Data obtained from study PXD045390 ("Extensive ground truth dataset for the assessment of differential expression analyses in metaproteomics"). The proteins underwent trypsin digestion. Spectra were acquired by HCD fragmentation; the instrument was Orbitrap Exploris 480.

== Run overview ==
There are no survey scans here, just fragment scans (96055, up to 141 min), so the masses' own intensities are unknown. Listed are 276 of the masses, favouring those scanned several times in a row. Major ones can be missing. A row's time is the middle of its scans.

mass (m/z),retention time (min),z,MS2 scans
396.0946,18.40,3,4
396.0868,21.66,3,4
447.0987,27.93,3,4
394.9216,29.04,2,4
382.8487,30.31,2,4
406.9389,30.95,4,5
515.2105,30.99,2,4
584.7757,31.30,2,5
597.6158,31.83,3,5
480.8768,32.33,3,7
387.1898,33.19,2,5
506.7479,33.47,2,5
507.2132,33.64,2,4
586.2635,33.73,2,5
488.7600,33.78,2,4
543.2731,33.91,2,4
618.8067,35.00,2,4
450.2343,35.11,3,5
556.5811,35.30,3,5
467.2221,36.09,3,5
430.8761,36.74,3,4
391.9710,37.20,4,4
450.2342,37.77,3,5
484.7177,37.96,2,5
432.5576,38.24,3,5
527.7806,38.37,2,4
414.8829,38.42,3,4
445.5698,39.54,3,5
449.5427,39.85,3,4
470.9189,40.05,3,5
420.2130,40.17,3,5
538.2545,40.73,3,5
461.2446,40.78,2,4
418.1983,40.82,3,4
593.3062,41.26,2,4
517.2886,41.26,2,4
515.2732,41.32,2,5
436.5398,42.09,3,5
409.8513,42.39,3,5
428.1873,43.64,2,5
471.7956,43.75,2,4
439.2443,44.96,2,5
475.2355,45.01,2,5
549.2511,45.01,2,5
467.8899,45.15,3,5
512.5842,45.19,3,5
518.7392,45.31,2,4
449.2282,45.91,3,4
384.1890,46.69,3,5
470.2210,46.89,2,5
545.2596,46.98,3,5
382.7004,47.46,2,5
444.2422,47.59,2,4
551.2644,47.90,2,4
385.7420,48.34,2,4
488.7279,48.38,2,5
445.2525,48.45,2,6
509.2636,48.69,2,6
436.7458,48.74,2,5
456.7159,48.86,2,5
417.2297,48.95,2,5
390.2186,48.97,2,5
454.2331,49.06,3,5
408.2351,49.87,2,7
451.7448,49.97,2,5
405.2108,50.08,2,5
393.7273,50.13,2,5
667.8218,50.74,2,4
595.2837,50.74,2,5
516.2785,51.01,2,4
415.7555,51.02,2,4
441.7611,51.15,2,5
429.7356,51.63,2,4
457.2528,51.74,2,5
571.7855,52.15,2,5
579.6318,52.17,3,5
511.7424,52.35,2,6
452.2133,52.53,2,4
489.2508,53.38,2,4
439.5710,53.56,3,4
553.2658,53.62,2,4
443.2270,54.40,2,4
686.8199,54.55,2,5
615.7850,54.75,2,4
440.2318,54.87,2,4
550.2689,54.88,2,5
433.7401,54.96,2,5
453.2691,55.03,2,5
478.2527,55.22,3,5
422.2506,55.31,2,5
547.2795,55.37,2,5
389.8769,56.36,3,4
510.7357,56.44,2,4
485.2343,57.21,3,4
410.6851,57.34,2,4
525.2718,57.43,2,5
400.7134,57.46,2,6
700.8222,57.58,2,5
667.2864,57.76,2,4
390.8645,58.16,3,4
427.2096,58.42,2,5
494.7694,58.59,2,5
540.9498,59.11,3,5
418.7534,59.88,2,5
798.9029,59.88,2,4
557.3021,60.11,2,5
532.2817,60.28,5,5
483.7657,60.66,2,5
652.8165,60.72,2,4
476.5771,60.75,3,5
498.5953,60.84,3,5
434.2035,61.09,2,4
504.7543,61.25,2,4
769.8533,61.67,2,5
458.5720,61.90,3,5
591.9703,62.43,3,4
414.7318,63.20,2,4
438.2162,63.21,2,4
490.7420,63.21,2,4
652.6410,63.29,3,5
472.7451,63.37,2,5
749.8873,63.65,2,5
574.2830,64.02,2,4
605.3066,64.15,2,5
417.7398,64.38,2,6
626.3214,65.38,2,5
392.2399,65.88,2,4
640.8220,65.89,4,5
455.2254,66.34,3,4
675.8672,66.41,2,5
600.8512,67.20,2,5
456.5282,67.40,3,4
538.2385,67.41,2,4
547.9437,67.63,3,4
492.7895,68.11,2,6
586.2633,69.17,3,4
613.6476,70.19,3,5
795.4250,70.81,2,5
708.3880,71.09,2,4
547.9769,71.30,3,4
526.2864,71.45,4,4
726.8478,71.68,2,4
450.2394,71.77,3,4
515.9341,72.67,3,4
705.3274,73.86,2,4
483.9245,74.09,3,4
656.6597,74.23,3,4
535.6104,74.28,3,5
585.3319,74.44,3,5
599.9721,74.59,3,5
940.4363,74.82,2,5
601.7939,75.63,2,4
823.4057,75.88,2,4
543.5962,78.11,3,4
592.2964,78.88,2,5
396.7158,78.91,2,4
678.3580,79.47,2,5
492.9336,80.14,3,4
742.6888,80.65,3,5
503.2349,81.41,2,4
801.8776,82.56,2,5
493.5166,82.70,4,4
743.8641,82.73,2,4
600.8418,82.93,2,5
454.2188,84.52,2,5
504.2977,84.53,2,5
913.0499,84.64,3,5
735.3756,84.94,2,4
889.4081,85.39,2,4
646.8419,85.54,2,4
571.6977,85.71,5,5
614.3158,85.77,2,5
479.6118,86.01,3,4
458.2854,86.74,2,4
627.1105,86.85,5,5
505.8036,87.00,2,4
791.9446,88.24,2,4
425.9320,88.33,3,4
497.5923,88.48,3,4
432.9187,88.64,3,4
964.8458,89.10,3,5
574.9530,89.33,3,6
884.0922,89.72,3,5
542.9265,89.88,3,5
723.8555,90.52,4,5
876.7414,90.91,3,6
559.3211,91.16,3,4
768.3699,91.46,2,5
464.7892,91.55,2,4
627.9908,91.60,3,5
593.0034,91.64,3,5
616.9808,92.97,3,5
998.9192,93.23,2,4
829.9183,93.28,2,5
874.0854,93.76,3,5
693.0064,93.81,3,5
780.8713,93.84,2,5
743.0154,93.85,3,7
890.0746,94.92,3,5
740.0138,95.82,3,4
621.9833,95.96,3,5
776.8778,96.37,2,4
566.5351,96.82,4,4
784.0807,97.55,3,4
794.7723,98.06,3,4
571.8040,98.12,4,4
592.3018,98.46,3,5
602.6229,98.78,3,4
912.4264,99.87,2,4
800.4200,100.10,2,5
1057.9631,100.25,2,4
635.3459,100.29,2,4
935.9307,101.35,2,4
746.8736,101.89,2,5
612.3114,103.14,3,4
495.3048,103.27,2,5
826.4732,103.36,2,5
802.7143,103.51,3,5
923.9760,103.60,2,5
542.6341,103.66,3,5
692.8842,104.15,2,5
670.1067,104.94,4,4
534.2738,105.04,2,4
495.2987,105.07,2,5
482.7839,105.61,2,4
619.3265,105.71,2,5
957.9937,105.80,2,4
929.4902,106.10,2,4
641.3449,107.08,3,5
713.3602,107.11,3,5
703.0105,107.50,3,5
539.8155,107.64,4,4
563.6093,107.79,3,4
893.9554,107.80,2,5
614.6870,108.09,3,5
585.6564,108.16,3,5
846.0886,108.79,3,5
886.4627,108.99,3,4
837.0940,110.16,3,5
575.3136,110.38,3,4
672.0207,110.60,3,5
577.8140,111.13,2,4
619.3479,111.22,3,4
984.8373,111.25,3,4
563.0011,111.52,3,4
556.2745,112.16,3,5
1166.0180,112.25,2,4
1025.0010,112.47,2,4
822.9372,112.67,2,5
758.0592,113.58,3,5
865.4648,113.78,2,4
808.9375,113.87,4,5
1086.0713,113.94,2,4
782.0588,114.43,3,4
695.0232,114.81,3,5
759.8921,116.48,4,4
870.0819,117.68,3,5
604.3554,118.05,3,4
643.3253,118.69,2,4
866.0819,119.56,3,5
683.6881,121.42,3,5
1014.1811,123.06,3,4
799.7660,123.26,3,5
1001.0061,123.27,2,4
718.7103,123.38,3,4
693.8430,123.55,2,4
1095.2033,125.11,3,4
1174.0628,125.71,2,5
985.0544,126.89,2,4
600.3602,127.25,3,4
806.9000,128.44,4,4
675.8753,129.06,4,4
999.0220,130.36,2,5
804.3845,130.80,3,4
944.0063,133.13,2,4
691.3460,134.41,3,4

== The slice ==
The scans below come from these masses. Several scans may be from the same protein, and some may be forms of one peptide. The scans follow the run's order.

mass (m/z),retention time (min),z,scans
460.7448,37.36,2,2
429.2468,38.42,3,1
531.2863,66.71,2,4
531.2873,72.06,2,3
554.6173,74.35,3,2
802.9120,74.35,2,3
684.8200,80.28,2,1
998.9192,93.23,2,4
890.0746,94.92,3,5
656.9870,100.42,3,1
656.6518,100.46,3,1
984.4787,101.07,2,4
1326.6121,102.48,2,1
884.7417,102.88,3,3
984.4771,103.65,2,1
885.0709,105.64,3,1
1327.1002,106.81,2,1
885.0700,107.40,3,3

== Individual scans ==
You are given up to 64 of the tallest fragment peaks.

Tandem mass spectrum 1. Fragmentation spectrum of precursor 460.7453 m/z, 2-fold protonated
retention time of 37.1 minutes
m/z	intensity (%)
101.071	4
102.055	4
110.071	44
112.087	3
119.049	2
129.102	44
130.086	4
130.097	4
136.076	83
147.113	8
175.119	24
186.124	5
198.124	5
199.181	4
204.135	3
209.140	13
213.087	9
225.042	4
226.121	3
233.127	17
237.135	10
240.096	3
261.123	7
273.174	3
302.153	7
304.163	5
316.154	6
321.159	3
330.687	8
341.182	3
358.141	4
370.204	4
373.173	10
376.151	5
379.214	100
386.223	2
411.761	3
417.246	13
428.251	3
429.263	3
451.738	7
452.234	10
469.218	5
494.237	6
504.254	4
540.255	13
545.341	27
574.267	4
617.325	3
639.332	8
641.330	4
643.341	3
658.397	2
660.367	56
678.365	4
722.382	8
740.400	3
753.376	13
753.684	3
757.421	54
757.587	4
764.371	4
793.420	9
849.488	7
Peak identities: 102.055 E immonium, 112.087 R-NH3 immonium, 136.076 Y immonium, 175.119 y1, 213.087 internal PD, 233.127 a2, 261.123 b2, 273.174 y4++, 304.163 y2, 330.687 y5++, 341.182 internal PDK, 358.141 b3-H2O, 376.151 b3, 379.214 y6++, 417.246 y3, 451.738 prec-H2O++, 452.234 prec-NH3++, 545.341 y4, 617.325 b5, 643.341 y5-NH3, 660.367 y5, 740.400 y6-NH3, 757.421 y6
Rank 1: YPDKLER
Conf.: 99%
Protein: Probable acyltransferase (metX, Q1M812, Rhizobium johnstonii)

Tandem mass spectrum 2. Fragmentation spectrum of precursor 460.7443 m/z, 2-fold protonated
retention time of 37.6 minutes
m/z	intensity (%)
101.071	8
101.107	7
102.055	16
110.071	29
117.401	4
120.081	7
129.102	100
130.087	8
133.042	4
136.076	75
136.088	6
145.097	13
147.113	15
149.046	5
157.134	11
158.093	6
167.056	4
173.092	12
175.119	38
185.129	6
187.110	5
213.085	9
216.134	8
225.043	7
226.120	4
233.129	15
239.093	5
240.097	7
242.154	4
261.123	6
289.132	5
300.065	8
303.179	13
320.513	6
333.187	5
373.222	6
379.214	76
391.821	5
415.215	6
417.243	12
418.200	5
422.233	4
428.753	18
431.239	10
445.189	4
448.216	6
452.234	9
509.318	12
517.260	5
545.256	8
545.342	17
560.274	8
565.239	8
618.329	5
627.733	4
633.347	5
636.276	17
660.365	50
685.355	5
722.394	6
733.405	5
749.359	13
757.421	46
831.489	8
The same precursor as scan 1 and at about the same time. The peaks in common include scan 1's b2, y1, y3, y4, y5, y6 and y6++.
Peak identities: 101.107 K immonium, 102.055 E immonium, 136.076 Y immonium, 158.093 y1-NH3, 175.119 y1, 213.085 internal PD, 233.129 a2, 261.123 b2, 379.214 y6++, 417.243 y3, 452.234 prec-NH3++, 545.342 y4, 660.365 y5, 757.421 y6
Rank 1: YPDKLER
Conf.: 95%
Protein: Probable acyltransferase (metX, Q1M812, Rhizobium johnstonii)

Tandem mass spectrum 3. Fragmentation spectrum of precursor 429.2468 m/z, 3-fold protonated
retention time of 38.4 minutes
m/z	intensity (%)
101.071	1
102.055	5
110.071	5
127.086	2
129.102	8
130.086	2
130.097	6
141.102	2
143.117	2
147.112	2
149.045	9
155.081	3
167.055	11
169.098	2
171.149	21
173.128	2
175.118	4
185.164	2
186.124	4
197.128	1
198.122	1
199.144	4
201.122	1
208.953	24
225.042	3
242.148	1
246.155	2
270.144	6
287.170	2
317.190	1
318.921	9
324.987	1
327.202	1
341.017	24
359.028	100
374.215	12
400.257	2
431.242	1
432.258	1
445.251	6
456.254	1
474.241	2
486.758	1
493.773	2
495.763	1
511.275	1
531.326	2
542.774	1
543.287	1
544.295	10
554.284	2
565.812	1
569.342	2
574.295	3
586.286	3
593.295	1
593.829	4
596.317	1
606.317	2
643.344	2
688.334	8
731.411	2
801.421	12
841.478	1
Peak identities: 102.055 E immonium, 171.149 a2, 175.118 y1, 199.144 b2, 246.155 y2, 317.190 y3, 374.215 y4, 400.257 internal TK(cam)L, 445.251 y5, 493.773 y9++, 544.295 y10++, 574.295 y6, 593.829 y11++, 688.334 y7, 801.421 y8, 841.478 b7
Rank 1: VVTK(cam)LNEAGAAR
Conf.: 90%
Protein: Probable acyltransferase (metX, Q1M812, Rhizobium johnstonii)

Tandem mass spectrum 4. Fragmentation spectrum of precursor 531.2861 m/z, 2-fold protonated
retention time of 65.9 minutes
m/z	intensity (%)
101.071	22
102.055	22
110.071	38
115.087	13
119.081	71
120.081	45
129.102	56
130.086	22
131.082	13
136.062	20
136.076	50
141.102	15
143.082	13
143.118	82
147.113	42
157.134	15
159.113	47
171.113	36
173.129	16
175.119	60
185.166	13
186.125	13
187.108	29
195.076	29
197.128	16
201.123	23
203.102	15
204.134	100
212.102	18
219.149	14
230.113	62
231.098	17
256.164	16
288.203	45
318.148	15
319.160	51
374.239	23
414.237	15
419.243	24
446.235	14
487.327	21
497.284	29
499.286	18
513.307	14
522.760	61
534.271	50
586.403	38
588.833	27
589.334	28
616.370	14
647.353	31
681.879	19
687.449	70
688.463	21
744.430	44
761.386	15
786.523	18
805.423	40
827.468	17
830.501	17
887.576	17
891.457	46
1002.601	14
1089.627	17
Peak identities: 101.071 Q immonium, 102.055 E immonium, 129.102 y1-H2O, 130.086 y1-NH3, 143.118 a2, 147.113 y1, 171.113 b2, 186.125 y2-H2O, 187.108 y2-NH3, 204.134 y2, 318.148 b3, 374.239 y4, 414.237 y8-CH4SO++, 446.235 y8++, 487.327 y5, 499.286 prec-CH4SO++, 744.430 y7, 891.457 y8
Rank 1: GLM(ox)EQLGIGK
Conf.: 99%
Protein: Probable acyltransferase (metX, Q1M812, Rhizobium johnstonii)
Probably co-isolated: TQSVSSDTVTGILKR [z=3] - 175.119 y1, 230.113 b2, 586.403 y5, 687.449 y6, 786.523 y7, 1089.627 y10

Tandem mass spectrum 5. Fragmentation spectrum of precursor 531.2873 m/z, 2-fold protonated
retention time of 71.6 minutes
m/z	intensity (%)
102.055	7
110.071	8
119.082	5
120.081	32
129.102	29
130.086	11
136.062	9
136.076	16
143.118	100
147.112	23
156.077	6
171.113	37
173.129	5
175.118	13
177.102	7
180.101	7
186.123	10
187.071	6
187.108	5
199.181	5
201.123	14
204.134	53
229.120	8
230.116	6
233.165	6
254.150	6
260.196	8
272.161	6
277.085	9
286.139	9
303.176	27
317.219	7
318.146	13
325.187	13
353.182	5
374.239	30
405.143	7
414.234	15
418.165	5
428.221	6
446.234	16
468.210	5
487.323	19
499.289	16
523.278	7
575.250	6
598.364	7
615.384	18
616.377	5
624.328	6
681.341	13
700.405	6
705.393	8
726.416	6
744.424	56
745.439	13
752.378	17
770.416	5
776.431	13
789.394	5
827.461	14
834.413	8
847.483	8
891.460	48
Same precursor as scan 4, but 6 min later. Shared peaks include that scan's b3, y1, y2, y4, y5, y7, y8 and y8++.
Peak identities: 102.055 E immonium, 129.102 y1-H2O, 130.086 y1-NH3, 143.118 a2, 147.112 y1, 171.113 b2, 186.123 y2-H2O, 187.108 y2-NH3, 204.134 y2, 254.150 b3-CH4SO, 277.085 internal M(ox)E, 317.219 y3, 318.146 b3, 374.239 y4, 405.143 internal M(ox)EQ, 414.234 y8-CH4SO++, 446.234 y8++, 487.323 y5, 499.289 prec-CH4SO++, 575.250 b5, 615.384 y6, 726.416 y7-H2O, 744.424 y7, 827.461 y8-CH4SO, 891.460 y8
Rank 1: GLM(ox)EQLGIGK
Conf.: 99%
Protein: Probable acyltransferase (metX, Q1M812, Rhizobium johnstonii)

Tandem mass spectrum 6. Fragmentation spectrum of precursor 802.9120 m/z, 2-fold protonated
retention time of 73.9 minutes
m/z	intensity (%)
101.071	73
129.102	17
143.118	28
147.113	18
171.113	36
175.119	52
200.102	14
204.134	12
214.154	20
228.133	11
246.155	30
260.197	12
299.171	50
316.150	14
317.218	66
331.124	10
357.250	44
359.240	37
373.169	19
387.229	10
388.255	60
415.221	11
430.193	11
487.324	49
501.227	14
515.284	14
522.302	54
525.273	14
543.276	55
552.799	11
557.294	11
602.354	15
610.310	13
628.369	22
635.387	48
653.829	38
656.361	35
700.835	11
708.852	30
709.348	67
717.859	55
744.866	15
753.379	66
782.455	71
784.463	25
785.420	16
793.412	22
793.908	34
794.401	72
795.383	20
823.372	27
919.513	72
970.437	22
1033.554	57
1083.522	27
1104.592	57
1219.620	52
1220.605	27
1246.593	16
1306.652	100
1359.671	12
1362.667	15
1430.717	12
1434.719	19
Peak identities: 101.071 Q immonium, 143.118 a2, 171.113 b2, 175.119 y1, 200.102 internal AQ, 246.155 y2, 299.171 b3, 331.124 internal QSD, 359.240 y3, 501.227 b5, 522.302 y4, 552.799 y9++, 610.310 y10++, 635.387 y5, 653.829 y11++, 708.852 y12-H2O++, 709.348 y12-NH3++, 717.859 y12++, 744.866 y13-NH3++, 753.379 y13++, 782.455 y6, 793.908 prec-H2O++, 794.401 prec-NH3++, 823.372 b8, 919.513 y7, 970.437 b9, 1033.554 y8, 1083.522 b10, 1104.592 y9, 1219.620 y10, 1246.593 b11, 1306.652 y11, 1359.671 b12, 1430.717 b13, 1434.719 y12
Rank 1: VAQSDANHFLYLAR
Conf.: 99%
Protein: Probable acyltransferase (metX, Q1M812, Rhizobium johnstonii)

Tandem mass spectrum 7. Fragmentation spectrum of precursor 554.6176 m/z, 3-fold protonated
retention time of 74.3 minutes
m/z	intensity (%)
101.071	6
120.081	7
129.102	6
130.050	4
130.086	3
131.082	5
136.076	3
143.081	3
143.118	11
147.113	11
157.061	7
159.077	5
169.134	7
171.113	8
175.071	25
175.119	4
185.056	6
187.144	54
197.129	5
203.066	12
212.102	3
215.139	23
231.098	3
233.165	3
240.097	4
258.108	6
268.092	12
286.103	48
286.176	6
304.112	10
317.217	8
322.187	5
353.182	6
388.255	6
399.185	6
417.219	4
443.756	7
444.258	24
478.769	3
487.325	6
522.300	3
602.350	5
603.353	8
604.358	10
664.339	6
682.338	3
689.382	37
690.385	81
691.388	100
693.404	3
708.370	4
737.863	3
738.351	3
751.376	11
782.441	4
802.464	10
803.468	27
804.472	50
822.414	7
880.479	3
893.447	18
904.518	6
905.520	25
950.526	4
Peak identities: 101.071 Q immonium, 120.081 F immonium, 136.076 Y immonium, 143.118 a2, 171.113 b2, 175.119 y1, 522.300 y4, 682.338 y11++, 737.863 y12-NH3++, 782.441 y6
Rank 1: VAQSDANH(cam)FLYLAR
Conf.: 35%
Protein: Probable acyltransferase (metX, Q1M812, Rhizobium johnstonii), if the peptide is right

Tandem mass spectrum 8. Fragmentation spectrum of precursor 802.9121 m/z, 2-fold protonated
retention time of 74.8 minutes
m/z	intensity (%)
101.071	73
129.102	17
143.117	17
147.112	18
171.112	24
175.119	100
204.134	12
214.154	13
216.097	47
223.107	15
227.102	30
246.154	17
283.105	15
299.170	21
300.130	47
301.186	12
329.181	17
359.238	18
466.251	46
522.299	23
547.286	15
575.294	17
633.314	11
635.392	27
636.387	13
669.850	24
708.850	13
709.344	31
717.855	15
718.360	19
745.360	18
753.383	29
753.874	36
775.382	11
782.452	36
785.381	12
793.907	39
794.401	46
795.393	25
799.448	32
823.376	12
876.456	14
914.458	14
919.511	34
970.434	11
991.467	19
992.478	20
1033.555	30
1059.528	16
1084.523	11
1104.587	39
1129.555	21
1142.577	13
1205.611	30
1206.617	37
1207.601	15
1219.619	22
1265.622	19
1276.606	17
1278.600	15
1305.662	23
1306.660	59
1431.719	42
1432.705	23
Same precursor as scan 6. The peaks in common include that scan's y6, y7, y8, y9, y10, y11, y12++ and y13++.
Peak identities: 101.071 Q immonium, 143.117 a2, 171.112 b2, 175.119 y1, 216.097 internal QS, 246.154 y2, 299.170 b3, 359.238 y3, 522.299 y4, 635.392 y5, 708.850 y12-H2O++, 709.344 y12-NH3++, 717.855 y12++, 718.360 y12++ M+1, 753.383 y13++, 782.452 y6, 793.907 prec-H2O++, 794.401 prec-NH3++, 823.376 b8, 919.511 y7, 970.434 b9, 1033.555 y8, 1104.587 y9, 1219.619 y10, 1306.660 y11
Rank 1: VAQSDANHFLYLAR
Conf.: 99%
Protein: Probable acyltransferase (metX, Q1M812, Rhizobium johnstonii)

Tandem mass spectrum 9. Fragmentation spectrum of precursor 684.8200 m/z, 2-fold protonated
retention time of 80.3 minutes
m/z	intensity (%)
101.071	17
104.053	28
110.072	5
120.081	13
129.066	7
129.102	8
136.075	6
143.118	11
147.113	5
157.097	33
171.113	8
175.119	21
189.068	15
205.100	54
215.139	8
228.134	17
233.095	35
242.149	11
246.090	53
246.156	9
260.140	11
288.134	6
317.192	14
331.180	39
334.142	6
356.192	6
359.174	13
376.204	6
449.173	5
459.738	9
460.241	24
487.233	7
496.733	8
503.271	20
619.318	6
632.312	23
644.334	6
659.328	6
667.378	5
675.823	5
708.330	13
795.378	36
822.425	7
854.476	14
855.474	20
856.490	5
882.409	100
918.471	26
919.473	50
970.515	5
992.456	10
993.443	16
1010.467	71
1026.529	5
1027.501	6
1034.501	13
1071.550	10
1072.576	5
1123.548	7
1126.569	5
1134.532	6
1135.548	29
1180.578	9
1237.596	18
Peak identities: 101.071 Q immonium, 104.053 M immonium, 136.075 Y immonium, 143.118 internal GL-CO, 171.113 internal GL, 175.119 y1, 189.068 b2, 228.134 internal GGL, 242.149 internal LQ, 246.090 b3, 246.156 y2, 317.192 y3, 331.180 a4, 356.192 internal GGLQ, 359.174 b4, 487.233 b5, 496.733 y8-H2O++, 503.271 y4, 632.312 y5, 795.378 y6, 882.409 y7, 992.456 y8-H2O, 993.443 y8-NH3, 1010.467 y8, 1123.548 y9, 1180.578 y10, 1237.596 y11
Rank 1: MGGLQSYEWAAR
Conf.: 99%
Protein: Probable acyltransferase (metX, Q1M812, Rhizobium johnstonii)

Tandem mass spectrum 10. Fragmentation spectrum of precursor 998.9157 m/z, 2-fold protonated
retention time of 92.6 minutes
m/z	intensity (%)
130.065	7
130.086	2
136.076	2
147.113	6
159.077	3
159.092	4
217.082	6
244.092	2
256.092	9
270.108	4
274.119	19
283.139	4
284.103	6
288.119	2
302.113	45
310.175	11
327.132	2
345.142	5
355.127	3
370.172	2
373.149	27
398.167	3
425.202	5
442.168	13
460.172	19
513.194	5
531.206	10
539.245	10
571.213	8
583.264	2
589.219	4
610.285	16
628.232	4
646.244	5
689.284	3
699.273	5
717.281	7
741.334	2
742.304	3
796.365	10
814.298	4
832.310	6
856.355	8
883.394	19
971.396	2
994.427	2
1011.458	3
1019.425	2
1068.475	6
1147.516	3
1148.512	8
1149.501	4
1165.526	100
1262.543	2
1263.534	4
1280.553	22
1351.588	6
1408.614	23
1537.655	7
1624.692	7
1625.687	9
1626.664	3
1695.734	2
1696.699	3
Peak identities: 130.086 y1-NH3, 136.076 Y immonium, 147.113 y1, 159.077 internal AS, 159.092 W immonium, 217.082 internal SE, 244.092 internal GAD, 270.108 internal DPG, 274.119 a2, 283.139 internal PGQ, 284.103 b2-H2O, 288.119 internal ASE, 302.113 b2, 310.175 y2, 345.142 internal ASEG, 370.172 internal PGQS, 373.149 b3, 398.167 internal DPGQ, 425.202 y3, 442.168 b4-H2O, 539.245 y4, 571.213 b5-H2O, 583.264 y10++, 589.219 b5, 610.285 y5, 628.232 b6-H2O, 646.244 b6, 689.284 a7, 699.273 b7-H2O, 717.281 b7, 796.365 y6, 814.298 b8-H2O, 832.310 b8, 883.394 y7, 994.427 y8-NH3, 1011.458 y8, 1068.475 y9, 1147.516 y10-H2O, 1148.512 y10-NH3, 1165.526 y10, 1262.543 y11-H2O, 1263.534 y11-NH3, 1280.553 y11, 1351.588 y12, 1408.614 y13, 1537.655 y14, 1624.692 y15, 1625.687 y15 M+1, 1695.734 y16
Rank 1: DWASEGADPGQSWANDYK
Conf.: 99%
Protein: Probable acyltransferase (metX, Q1M812, Rhizobium johnstonii)

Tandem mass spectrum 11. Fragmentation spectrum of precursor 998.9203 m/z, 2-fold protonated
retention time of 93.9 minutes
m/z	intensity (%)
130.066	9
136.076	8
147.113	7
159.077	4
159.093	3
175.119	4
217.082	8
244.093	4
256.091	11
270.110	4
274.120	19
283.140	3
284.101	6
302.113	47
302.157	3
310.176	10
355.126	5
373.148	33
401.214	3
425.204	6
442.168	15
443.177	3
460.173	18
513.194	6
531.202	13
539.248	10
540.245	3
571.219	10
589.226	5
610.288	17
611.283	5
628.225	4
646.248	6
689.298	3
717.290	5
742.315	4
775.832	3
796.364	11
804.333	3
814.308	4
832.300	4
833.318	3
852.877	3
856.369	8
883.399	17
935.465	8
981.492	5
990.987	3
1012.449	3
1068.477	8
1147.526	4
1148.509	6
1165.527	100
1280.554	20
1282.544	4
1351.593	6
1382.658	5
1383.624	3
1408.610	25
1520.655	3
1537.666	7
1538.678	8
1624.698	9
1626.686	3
The same precursor as scan 10. The peaks in common include that scan's y7, y9, y10, y11, y12, y13, y14 and y15.
Peak identities: 136.076 Y immonium, 147.113 y1, 159.077 internal AS, 159.093 W immonium, 217.082 internal SE, 244.093 internal GAD, 270.110 internal DPG, 274.120 a2, 283.140 internal PGQ, 284.101 b2-H2O, 302.113 b2, 310.176 y2, 373.148 b3, 425.204 y3, 442.168 b4-H2O, 539.248 y4, 571.219 b5-H2O, 589.226 b5, 610.288 y5, 646.248 b6, 717.290 b7, 796.364 y6, 804.333 y15-NH3++, 814.308 b8-H2O, 832.300 b8, 883.399 y7, 1068.477 y9, 1147.526 y10-H2O, 1148.509 y10-NH3, 1165.527 y10, 1280.554 y11, 1351.593 y12, 1408.610 y13, 1520.655 y14-NH3, 1537.666 y14, 1538.678 y14 M+1, 1624.698 y15
Rank 1: DWASEGADPGQSWANDYK
Conf.: 99%
Protein: Probable acyltransferase (metX, Q1M812, Rhizobium johnstonii)

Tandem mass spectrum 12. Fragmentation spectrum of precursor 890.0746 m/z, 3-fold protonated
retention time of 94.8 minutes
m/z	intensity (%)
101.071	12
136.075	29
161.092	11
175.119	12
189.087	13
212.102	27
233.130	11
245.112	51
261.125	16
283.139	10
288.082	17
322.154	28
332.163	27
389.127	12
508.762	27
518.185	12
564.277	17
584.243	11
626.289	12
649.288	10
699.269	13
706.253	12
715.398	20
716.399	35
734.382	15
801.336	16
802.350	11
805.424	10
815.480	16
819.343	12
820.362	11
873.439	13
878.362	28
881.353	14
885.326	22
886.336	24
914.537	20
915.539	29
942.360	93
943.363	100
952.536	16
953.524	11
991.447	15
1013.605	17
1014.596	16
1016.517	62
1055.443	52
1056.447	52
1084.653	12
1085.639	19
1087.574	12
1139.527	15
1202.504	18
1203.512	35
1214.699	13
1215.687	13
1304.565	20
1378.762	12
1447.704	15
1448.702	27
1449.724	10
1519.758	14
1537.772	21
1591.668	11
Peak identities: 101.071 Q immonium, 136.075 Y immonium, 508.762 y10++, 564.277 y5, 626.289 b5, 734.382 y7, 805.424 y8, 1016.517 y10, 1087.574 y11
Rank 1: LDPNWNGGDYYTGQAPNAGLAQAM(ox)K
Conf.: 90%
Protein: Probable acyltransferase (metX, Q1M812, Rhizobium johnstonii)

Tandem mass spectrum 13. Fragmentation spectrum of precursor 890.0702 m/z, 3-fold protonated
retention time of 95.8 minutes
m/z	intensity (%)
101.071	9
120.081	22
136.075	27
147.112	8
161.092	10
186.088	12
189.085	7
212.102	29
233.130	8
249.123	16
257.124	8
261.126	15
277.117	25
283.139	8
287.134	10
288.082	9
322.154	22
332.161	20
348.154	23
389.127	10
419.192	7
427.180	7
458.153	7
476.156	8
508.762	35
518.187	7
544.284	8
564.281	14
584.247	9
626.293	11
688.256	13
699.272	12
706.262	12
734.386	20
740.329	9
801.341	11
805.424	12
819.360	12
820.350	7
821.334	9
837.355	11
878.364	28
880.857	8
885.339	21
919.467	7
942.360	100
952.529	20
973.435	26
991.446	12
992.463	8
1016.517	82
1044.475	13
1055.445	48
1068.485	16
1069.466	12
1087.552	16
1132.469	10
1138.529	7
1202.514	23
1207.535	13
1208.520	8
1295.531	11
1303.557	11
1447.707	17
The same precursor as scan 12. Shared peaks include that scan's b5, y5, y7, y8, y10, y10++ and y11.
Peak identities: 101.071 Q immonium, 136.075 Y immonium, 147.112 y1, 257.124 internal GQA, 283.139 internal APN, 287.134 internal TGQ, 508.762 y10++, 544.284 y11++, 564.281 y5, 626.293 b5, 734.386 y7, 740.329 b6, 805.424 y8, 837.355 b8-NH3, 919.467 y9, 1016.517 y10, 1087.552 y11, 1132.469 b10, 1295.531 b11
Rank 1: LDPNWNGGDYYTGQAPNAGLAQAM(ox)K
Conf.: 90%
Protein: Probable acyltransferase (metX, Q1M812, Rhizobium johnstonii)

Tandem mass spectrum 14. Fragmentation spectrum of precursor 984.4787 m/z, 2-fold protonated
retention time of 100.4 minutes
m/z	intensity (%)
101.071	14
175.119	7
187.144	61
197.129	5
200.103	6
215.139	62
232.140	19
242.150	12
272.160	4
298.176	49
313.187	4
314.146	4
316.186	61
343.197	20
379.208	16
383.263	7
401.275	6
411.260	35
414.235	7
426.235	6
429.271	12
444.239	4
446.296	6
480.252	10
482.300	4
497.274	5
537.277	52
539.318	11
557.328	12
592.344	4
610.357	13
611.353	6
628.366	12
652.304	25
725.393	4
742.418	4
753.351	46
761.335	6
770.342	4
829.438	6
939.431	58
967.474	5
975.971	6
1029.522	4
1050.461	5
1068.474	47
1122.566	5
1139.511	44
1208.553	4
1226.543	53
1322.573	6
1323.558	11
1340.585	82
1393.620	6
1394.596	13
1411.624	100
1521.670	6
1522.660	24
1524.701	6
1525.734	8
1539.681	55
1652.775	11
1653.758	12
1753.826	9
Peak identities: 101.071 Q immonium, 175.119 y1, 187.144 a2, 197.129 b2-H2O, 200.103 internal QA, 215.139 b2, 232.140 y2, 242.150 internal LQ, 298.176 b3-H2O, 313.187 internal LQA, 314.146 internal QAN, 316.186 b3, 343.197 internal TLQ, 379.208 y3, 401.275 a4, 411.260 b4-H2O, 414.235 internal TLQA, 429.271 b4, 480.252 y4, 537.277 y5, 539.318 b5-H2O, 557.328 b5, 610.357 b6-H2O, 628.366 b6, 652.304 y6, 753.351 y7, 761.335 y14-H2O++, 770.342 y14++, 829.438 b8, 939.431 y8, 975.971 prec-NH3++, 1029.522 b10, 1050.461 y9-H2O, 1068.474 y9, 1139.511 y10, 1226.543 y11, 1322.573 y12-H2O, 1323.558 y12-NH3, 1340.585 y12, 1393.620 y13-H2O, 1394.596 y13-NH3, 1411.624 y13, 1521.670 y14-H2O, 1522.660 y14-NH3, 1539.681 y14, 1652.775 y15, 1753.826 y16
Rank 1: TLTLQANSAEWTDGTFGR
Conf.: 99%
Protein: Probable acyltransferase (metX, Q1M812, Rhizobium johnstonii)

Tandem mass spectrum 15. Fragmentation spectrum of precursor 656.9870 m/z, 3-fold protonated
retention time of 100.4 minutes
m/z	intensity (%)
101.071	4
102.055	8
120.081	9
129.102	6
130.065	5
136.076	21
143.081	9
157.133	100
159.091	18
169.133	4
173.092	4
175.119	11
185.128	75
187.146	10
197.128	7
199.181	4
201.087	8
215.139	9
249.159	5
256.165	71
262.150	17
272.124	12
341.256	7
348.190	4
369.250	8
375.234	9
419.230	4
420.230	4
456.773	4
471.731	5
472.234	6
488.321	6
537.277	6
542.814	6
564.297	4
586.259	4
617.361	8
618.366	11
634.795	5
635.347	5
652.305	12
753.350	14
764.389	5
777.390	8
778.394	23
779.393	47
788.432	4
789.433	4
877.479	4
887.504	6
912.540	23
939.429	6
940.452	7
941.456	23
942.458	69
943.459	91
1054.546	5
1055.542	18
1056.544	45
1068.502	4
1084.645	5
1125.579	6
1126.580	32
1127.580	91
Peak identities: 101.071 Q immonium, 102.055 E immonium, 120.081 F immonium, 159.091 W immonium, 175.119 y1, 187.146 a2, 197.128 b2-H2O, 215.139 b2, 537.277 y5, 652.305 y6, 753.350 y7, 939.429 y8
Rank 1: TLTLQANSAEWTDGTFGR as its M+1 isotope
Conf.: 75%
Protein: Probable acyltransferase (metX, Q1M812, Rhizobium johnstonii), if the peptide is right

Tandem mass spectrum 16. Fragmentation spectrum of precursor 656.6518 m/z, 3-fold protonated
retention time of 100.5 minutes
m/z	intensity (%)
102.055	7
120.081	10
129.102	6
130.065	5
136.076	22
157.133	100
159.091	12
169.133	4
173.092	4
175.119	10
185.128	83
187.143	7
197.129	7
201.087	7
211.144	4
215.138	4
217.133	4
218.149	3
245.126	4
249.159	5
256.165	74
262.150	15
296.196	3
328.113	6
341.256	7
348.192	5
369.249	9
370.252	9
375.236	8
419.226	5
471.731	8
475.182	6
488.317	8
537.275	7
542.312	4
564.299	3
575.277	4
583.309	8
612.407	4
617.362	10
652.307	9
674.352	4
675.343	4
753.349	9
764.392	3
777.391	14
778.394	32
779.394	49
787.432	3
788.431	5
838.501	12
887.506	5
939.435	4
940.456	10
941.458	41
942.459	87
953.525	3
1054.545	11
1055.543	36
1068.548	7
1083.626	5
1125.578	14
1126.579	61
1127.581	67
Same neutral mass as scan 14, at another charge and at about the same time. The peaks in common include scan 14's b2, y1, y5, y6, y7 and y8.
Peak identities: 102.055 E immonium, 120.081 F immonium, 159.091 W immonium, 175.119 y1, 187.143 a2, 197.129 b2-H2O, 215.138 b2, 537.275 y5, 652.307 y6, 753.349 y7, 939.435 y8
Rank 1: TLTLQANSAEWTDGTFGR
Conf.: 90%
Protein: Probable acyltransferase (metX, Q1M812, Rhizobium johnstonii)

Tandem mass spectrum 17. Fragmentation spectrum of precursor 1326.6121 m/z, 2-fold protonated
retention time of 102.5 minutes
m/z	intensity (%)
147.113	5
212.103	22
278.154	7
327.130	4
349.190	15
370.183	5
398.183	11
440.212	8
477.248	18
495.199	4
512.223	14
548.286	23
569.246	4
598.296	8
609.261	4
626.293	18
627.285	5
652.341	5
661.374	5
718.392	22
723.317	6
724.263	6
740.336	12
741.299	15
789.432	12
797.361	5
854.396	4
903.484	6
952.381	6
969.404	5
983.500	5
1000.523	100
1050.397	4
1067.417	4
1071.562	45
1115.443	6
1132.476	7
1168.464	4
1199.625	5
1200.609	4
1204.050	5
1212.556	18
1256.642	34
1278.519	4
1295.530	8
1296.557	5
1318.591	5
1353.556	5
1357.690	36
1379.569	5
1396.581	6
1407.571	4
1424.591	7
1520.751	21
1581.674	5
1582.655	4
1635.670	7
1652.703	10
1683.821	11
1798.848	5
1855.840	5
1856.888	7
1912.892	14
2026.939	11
Relative to scan 13, the neutral mass is about 15.98 Da lighter. The peaks in common include that scan's b5, b6, b10, b11 and y1. Moved by the same mass: that scan's y7 to 718.392, y8 to 789.432, y9 to 903.484, y10 to 1000.523, y11 to 1071.562.
Peak identities: 147.113 y1, 212.103 internal PN, 278.154 y2, 327.130 internal DPN, 349.190 y3, 398.183 internal PNW, 440.212 b4, 477.248 y4, 512.223 internal PNWN, 548.286 y5, 569.246 internal PNWNG, 598.296 a5, 609.261 b5-NH3, 626.293 b5, 661.374 y6, 718.392 y7, 723.317 b6-NH3, 740.336 b6, 789.432 y8, 797.361 b7, 903.484 y9, 952.381 b9-NH3, 969.404 b9, 983.500 y10-NH3, 1000.523 y10, 1071.562 y11, 1115.443 b10-NH3, 1132.476 b10, 1199.625 y12, 1204.050 y23-NH3++, 1212.556 y23++, 1256.642 y13, 1278.519 b11-NH3, 1295.530 b11, 1357.690 y14, 1379.569 b12-NH3, 1396.581 b12, 1520.751 y15, 1581.674 b14, 1635.670 b15-NH3, 1652.703 b15, 1683.821 y16, 1798.848 y17, 1855.840 y18, 1912.892 y19, 2026.939 y20
Rank 1: LDPNWNGGDYYTGQAPNAGLAQAMK
Conf.: 99%
Protein: Probable acyltransferase (metX, Q1M812, Rhizobium johnstonii)

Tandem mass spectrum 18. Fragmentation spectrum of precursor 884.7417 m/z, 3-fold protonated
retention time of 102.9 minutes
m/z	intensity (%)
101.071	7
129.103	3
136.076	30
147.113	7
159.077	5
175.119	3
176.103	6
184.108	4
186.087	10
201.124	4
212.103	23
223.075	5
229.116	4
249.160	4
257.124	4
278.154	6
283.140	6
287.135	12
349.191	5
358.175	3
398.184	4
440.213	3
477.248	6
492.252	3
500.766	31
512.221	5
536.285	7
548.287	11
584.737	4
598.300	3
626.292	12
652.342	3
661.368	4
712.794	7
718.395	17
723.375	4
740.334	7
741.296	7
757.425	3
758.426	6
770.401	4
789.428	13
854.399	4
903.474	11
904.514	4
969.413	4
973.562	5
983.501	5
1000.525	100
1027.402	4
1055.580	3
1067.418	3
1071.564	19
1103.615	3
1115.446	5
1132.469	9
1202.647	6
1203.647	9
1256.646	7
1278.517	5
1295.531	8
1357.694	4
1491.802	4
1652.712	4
The same neutral mass as scan 17, in a different charge state and at about the same time. Shared peaks include that scan's y6, y7, y8, y9, y10, y11, y13 and y14.
Peak identities: 101.071 Q immonium, 129.103 y1-H2O, 136.076 Y immonium, 147.113 y1, 159.077 internal TG, 184.108 internal PN-CO, 186.087 internal GQ, 201.124 a2, 212.103 internal PN, 229.116 b2, 257.124 internal GQA, 278.154 y2, 283.140 internal APN, 287.135 internal TGQ, 349.191 y3, 358.175 internal TGQA, 398.184 internal PNW, 440.213 b4, 477.248 y4, 492.252 y10-NH3++, 500.766 y10++, 536.285 y11++, 548.287 y5, 598.300 a5, 626.292 b5, 661.368 y6, 718.395 y7, 740.334 b6, 789.428 y8, 903.474 y9, 969.413 b9, 983.501 y10-NH3, 1000.525 y10, 1071.564 y11, 1115.446 b10-NH3, 1132.469 b10, 1256.646 y13, 1278.517 b11-NH3, 1295.531 b11, 1357.694 y14, 1652.712 b15
Rank 1: LDPNWNGGDYYTGQAPNAGLAQAMK
Conf.: 99%
Protein: Probable acyltransferase (metX, Q1M812, Rhizobium johnstonii)

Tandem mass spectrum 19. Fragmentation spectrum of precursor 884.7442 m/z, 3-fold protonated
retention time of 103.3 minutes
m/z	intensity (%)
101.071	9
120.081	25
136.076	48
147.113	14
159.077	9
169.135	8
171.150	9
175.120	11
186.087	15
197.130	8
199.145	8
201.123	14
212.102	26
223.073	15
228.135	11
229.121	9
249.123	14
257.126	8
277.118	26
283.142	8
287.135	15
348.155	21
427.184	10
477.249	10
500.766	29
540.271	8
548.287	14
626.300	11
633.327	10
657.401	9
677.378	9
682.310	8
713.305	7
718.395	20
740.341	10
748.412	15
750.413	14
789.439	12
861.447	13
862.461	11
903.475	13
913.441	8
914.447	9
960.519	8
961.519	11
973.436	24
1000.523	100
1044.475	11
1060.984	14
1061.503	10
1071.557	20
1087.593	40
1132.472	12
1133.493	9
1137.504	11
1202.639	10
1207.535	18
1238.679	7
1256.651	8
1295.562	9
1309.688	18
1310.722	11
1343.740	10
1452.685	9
Same neutral mass as scan 17, in a different charge state. Shared peaks include scan 17's y4, y5, y7, y8, y9, y10, y11 and y13.
Peak identities: 101.071 Q immonium, 136.076 Y immonium, 147.113 y1, 201.123 a2, 229.121 b2, 257.126 internal GQA, 283.142 internal APN, 287.135 internal TGQ, 477.249 y4, 500.766 y10++, 548.287 y5, 626.300 b5, 718.395 y7, 740.341 b6, 789.439 y8, 903.475 y9, 1000.523 y10, 1071.557 y11, 1132.472 b10, 1256.651 y13
Rank 1: LDPNWNGGDYYTGQAPNAGLAQAMK
Conf.: 99%
Protein: Probable acyltransferase (metX, Q1M812, Rhizobium johnstonii)
Probably co-isolated: FEAANPDVDIEMIYAPHDAYNEK [z=3] - 277.118 b2, 348.155 b3, 973.436 y8, 1044.475 y9, 1207.535 y10

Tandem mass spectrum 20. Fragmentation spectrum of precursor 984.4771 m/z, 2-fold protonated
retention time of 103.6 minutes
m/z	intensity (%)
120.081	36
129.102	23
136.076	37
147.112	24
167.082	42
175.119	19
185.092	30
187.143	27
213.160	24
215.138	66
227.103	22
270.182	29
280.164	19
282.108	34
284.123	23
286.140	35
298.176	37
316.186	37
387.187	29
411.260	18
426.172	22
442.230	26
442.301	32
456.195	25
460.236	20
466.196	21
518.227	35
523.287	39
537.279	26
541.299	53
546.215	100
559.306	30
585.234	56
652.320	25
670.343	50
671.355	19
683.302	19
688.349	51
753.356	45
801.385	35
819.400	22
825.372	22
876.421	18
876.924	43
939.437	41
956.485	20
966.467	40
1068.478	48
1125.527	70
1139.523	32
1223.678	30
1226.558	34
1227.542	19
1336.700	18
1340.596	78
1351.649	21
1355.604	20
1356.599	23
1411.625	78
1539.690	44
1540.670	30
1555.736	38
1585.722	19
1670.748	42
Same precursor as scan 14, but 3 min later. Recurring here: scan 14's y7, y8, y9, y10, y11, y12, y13 and y14.
Peak identities: 120.081 F immonium, 175.119 y1, 187.143 a2, 215.138 b2, 298.176 b3-H2O, 316.186 b3, 411.260 b4-H2O, 537.279 y5, 753.356 y7, 939.437 y8, 1068.478 y9, 1139.523 y10, 1226.558 y11, 1340.596 y12, 1411.625 y13, 1539.690 y14
Rank 1: TLTLQANSAEWTDGTFGR
Conf.: 99%
Protein: Probable acyltransferase (metX, Q1M812, Rhizobium johnstonii)

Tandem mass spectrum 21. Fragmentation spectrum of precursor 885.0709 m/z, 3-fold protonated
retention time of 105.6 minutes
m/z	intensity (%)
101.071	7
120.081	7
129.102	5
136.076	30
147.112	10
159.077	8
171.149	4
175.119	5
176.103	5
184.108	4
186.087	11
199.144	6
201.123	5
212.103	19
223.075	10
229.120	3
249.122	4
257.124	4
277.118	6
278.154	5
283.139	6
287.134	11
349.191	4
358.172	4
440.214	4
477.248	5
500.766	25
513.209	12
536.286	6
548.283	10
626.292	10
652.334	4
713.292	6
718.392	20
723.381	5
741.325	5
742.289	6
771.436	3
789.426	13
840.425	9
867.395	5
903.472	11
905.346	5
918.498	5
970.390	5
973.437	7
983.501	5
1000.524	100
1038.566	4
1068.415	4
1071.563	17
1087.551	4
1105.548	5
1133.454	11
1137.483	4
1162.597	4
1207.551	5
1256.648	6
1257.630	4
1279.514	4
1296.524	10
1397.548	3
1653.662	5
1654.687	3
Against scan 19, the neutral mass is about 0.98 Da heavier. Recurring here: scan 19's y5, y7, y8, y9, y10, y10++, y11 and y13. Moved by the same mass: that scan's b6 to 741.325, b10 to 1133.454.
Peak identities: 101.071 Q immonium, 129.102 y1-H2O, 136.076 Y immonium, 147.112 y1, 159.077 internal TG, 184.108 internal PN-CO, 186.087 internal GQ, 201.123 a2, 212.103 internal PN, 229.120 b2, 257.124 internal GQA, 278.154 y2, 283.139 internal APN, 287.134 internal TGQ, 349.191 y3, 358.172 internal TGQA, 440.214 b4, 477.248 y4, 500.766 y10++, 513.209 internal DPNW, 536.286 y11++, 548.283 y5, 626.292 b5, 718.392 y7, 741.325 b6, 789.426 y8, 903.472 y9, 970.390 b9, 983.501 y10-NH3, 1000.524 y10, 1071.563 y11, 1133.454 b10, 1256.648 y13, 1296.524 b11, 1397.548 b12, 1653.662 b15
Rank 1: LDPNWN(deam)GGDYYTGQAPNAGLAQAMK
Conf.: 98%
Protein: Probable acyltransferase (metX, Q1M812, Rhizobium johnstonii)

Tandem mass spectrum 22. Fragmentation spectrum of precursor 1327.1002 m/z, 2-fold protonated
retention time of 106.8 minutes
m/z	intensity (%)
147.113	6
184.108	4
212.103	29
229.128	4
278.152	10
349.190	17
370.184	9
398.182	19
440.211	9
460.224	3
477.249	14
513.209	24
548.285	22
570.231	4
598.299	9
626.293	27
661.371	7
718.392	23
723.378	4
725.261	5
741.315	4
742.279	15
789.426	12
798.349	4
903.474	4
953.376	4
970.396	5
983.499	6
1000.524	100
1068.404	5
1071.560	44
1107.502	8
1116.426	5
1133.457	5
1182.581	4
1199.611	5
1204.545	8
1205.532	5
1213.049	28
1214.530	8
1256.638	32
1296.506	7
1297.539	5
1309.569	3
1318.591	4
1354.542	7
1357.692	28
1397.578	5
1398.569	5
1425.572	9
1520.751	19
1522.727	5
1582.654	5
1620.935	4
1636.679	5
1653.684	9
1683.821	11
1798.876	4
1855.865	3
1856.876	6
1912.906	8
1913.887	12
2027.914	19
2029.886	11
The same neutral mass as scan 21, at another charge. Shared peaks include scan 21's y4, y5, y7, y8, y9, y10, y11 and y13.
Peak identities: 147.113 y1, 184.108 internal PN-CO, 212.103 internal PN, 278.152 y2, 349.190 y3, 398.182 internal PNW, 440.211 b4, 460.224 y4-NH3, 477.249 y4, 513.209 internal DPNW, 548.285 y5, 570.231 internal PNWN(deam)G, 598.299 a5, 626.293 b5, 661.371 y6, 718.392 y7, 741.315 b6, 789.426 y8, 798.349 b7, 903.474 y9, 953.376 b9-NH3, 970.396 b9, 983.499 y10-NH3, 1000.524 y10, 1071.560 y11, 1107.502 y21++, 1116.426 b10-NH3, 1133.457 b10, 1182.581 y12-NH3, 1199.611 y12, 1204.545 y23-NH3++, 1213.049 y23++, 1256.638 y13, 1296.506 b11, 1318.591 prec-NH3++, 1357.692 y14, 1397.578 b12, 1520.751 y15, 1582.654 b14, 1636.679 b15-NH3, 1653.684 b15, 1683.821 y16, 1855.865 y18, 1856.876 y18 M+1, 1912.906 y19, 2027.914 y20
Rank 1: LDPNWN(deam)GGDYYTGQAPNAGLAQAMK
Conf.: 98%
Protein: Probable acyltransferase (metX, Q1M812, Rhizobium johnstonii)

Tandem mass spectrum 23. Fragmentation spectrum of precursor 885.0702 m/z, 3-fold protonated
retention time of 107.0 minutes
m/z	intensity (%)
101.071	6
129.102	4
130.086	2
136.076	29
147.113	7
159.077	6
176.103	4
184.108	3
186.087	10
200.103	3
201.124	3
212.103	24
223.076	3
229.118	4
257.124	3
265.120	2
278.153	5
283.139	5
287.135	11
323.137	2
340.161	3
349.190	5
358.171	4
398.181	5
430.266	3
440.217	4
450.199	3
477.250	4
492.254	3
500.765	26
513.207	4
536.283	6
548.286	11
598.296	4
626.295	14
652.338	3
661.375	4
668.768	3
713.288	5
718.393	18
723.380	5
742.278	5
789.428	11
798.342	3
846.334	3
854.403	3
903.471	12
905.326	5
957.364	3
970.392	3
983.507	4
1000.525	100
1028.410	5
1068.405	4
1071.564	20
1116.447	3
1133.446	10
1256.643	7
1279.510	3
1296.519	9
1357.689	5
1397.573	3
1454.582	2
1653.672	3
Same precursor as scan 21. The peaks in common include that scan's y7, y8, y9, y10, y10++, y11, y11++ and y13.
Peak identities: 101.071 Q immonium, 129.102 y1-H2O, 130.086 y1-NH3, 136.076 Y immonium, 147.113 y1, 159.077 internal TG, 184.108 internal PN-CO, 186.087 internal GQ, 200.103 internal QA, 201.124 a2, 212.103 internal PN, 229.118 b2, 257.124 internal GQA, 265.120 internal YT, 278.153 y2, 283.139 internal APN, 287.135 internal TGQ, 340.161 internal PNAG, 349.190 y3, 358.171 internal TGQA, 398.181 internal PNW, 440.217 b4, 450.199 internal YTGQ, 477.250 y4, 492.254 y10-NH3++, 500.765 y10++, 513.207 internal DPNW, 536.283 y11++, 548.286 y5, 598.296 a5, 626.295 b5, 661.375 y6, 718.393 y7, 789.428 y8, 798.342 b7, 903.471 y9, 970.392 b9, 983.507 y10-NH3, 1000.525 y10, 1071.564 y11, 1133.446 b10, 1256.643 y13, 1296.519 b11, 1357.689 y14, 1397.573 b12, 1454.582 b13, 1653.672 b15
Rank 1: LDPNWN(deam)GGDYYTGQAPNAGLAQAMK
Conf.: 95%
Protein: Probable acyltransferase (metX, Q1M812, Rhizobium johnstonii)

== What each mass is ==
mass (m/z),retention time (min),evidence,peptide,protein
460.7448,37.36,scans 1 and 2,YPDKLER,metX
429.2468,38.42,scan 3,VVTK(cam)LNEAGAAR,metX
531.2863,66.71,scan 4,GLM(ox)EQLGIGK,metX
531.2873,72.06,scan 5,GLM(ox)EQLGIGK,metX
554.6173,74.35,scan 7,VAQSDANH(cam)FLYLAR (only a guess),"metX, if the peptide is right"
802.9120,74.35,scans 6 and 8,VAQSDANHFLYLAR,metX
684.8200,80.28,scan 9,MGGLQSYEWAAR,metX
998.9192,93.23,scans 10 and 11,DWASEGADPGQSWANDYK,metX
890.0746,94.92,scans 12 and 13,LDPNWNGGDYYTGQAPNAGLAQAM(ox)K,metX
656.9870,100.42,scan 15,TLTLQANSAEWTDGTFGR as its M+1 isotope (uncertain),"metX, if the peptide is right"
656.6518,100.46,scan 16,TLTLQANSAEWTDGTFGR,metX
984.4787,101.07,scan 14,TLTLQANSAEWTDGTFGR,metX
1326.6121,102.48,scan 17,LDPNWNGGDYYTGQAPNAGLAQAMK,metX
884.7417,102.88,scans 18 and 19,LDPNWNGGDYYTGQAPNAGLAQAMK,metX
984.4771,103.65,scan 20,TLTLQANSAEWTDGTFGR,metX
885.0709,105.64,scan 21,LDPNWN(deam)GGDYYTGQAPNAGLAQAMK,metX
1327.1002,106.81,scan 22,LDPNWN(deam)GGDYYTGQAPNAGLAQAMK,metX
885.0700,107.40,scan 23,LDPNWN(deam)GGDYYTGQAPNAGLAQAMK,metX

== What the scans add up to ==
- Scans 1, 2, 3, 4, 5, 6, 8, 9, 10, 11, 12, 13, 14, 16, 17, 18, 19, 20, 21, 22 and 23: 8 peptides of Probable acyltransferase (metX, Q1M812, Rhizobium johnstonii). These scans cover residues 155-164, 173-191 and 218-304 of its 391 residues. Scans 7 and 15 may belong here too.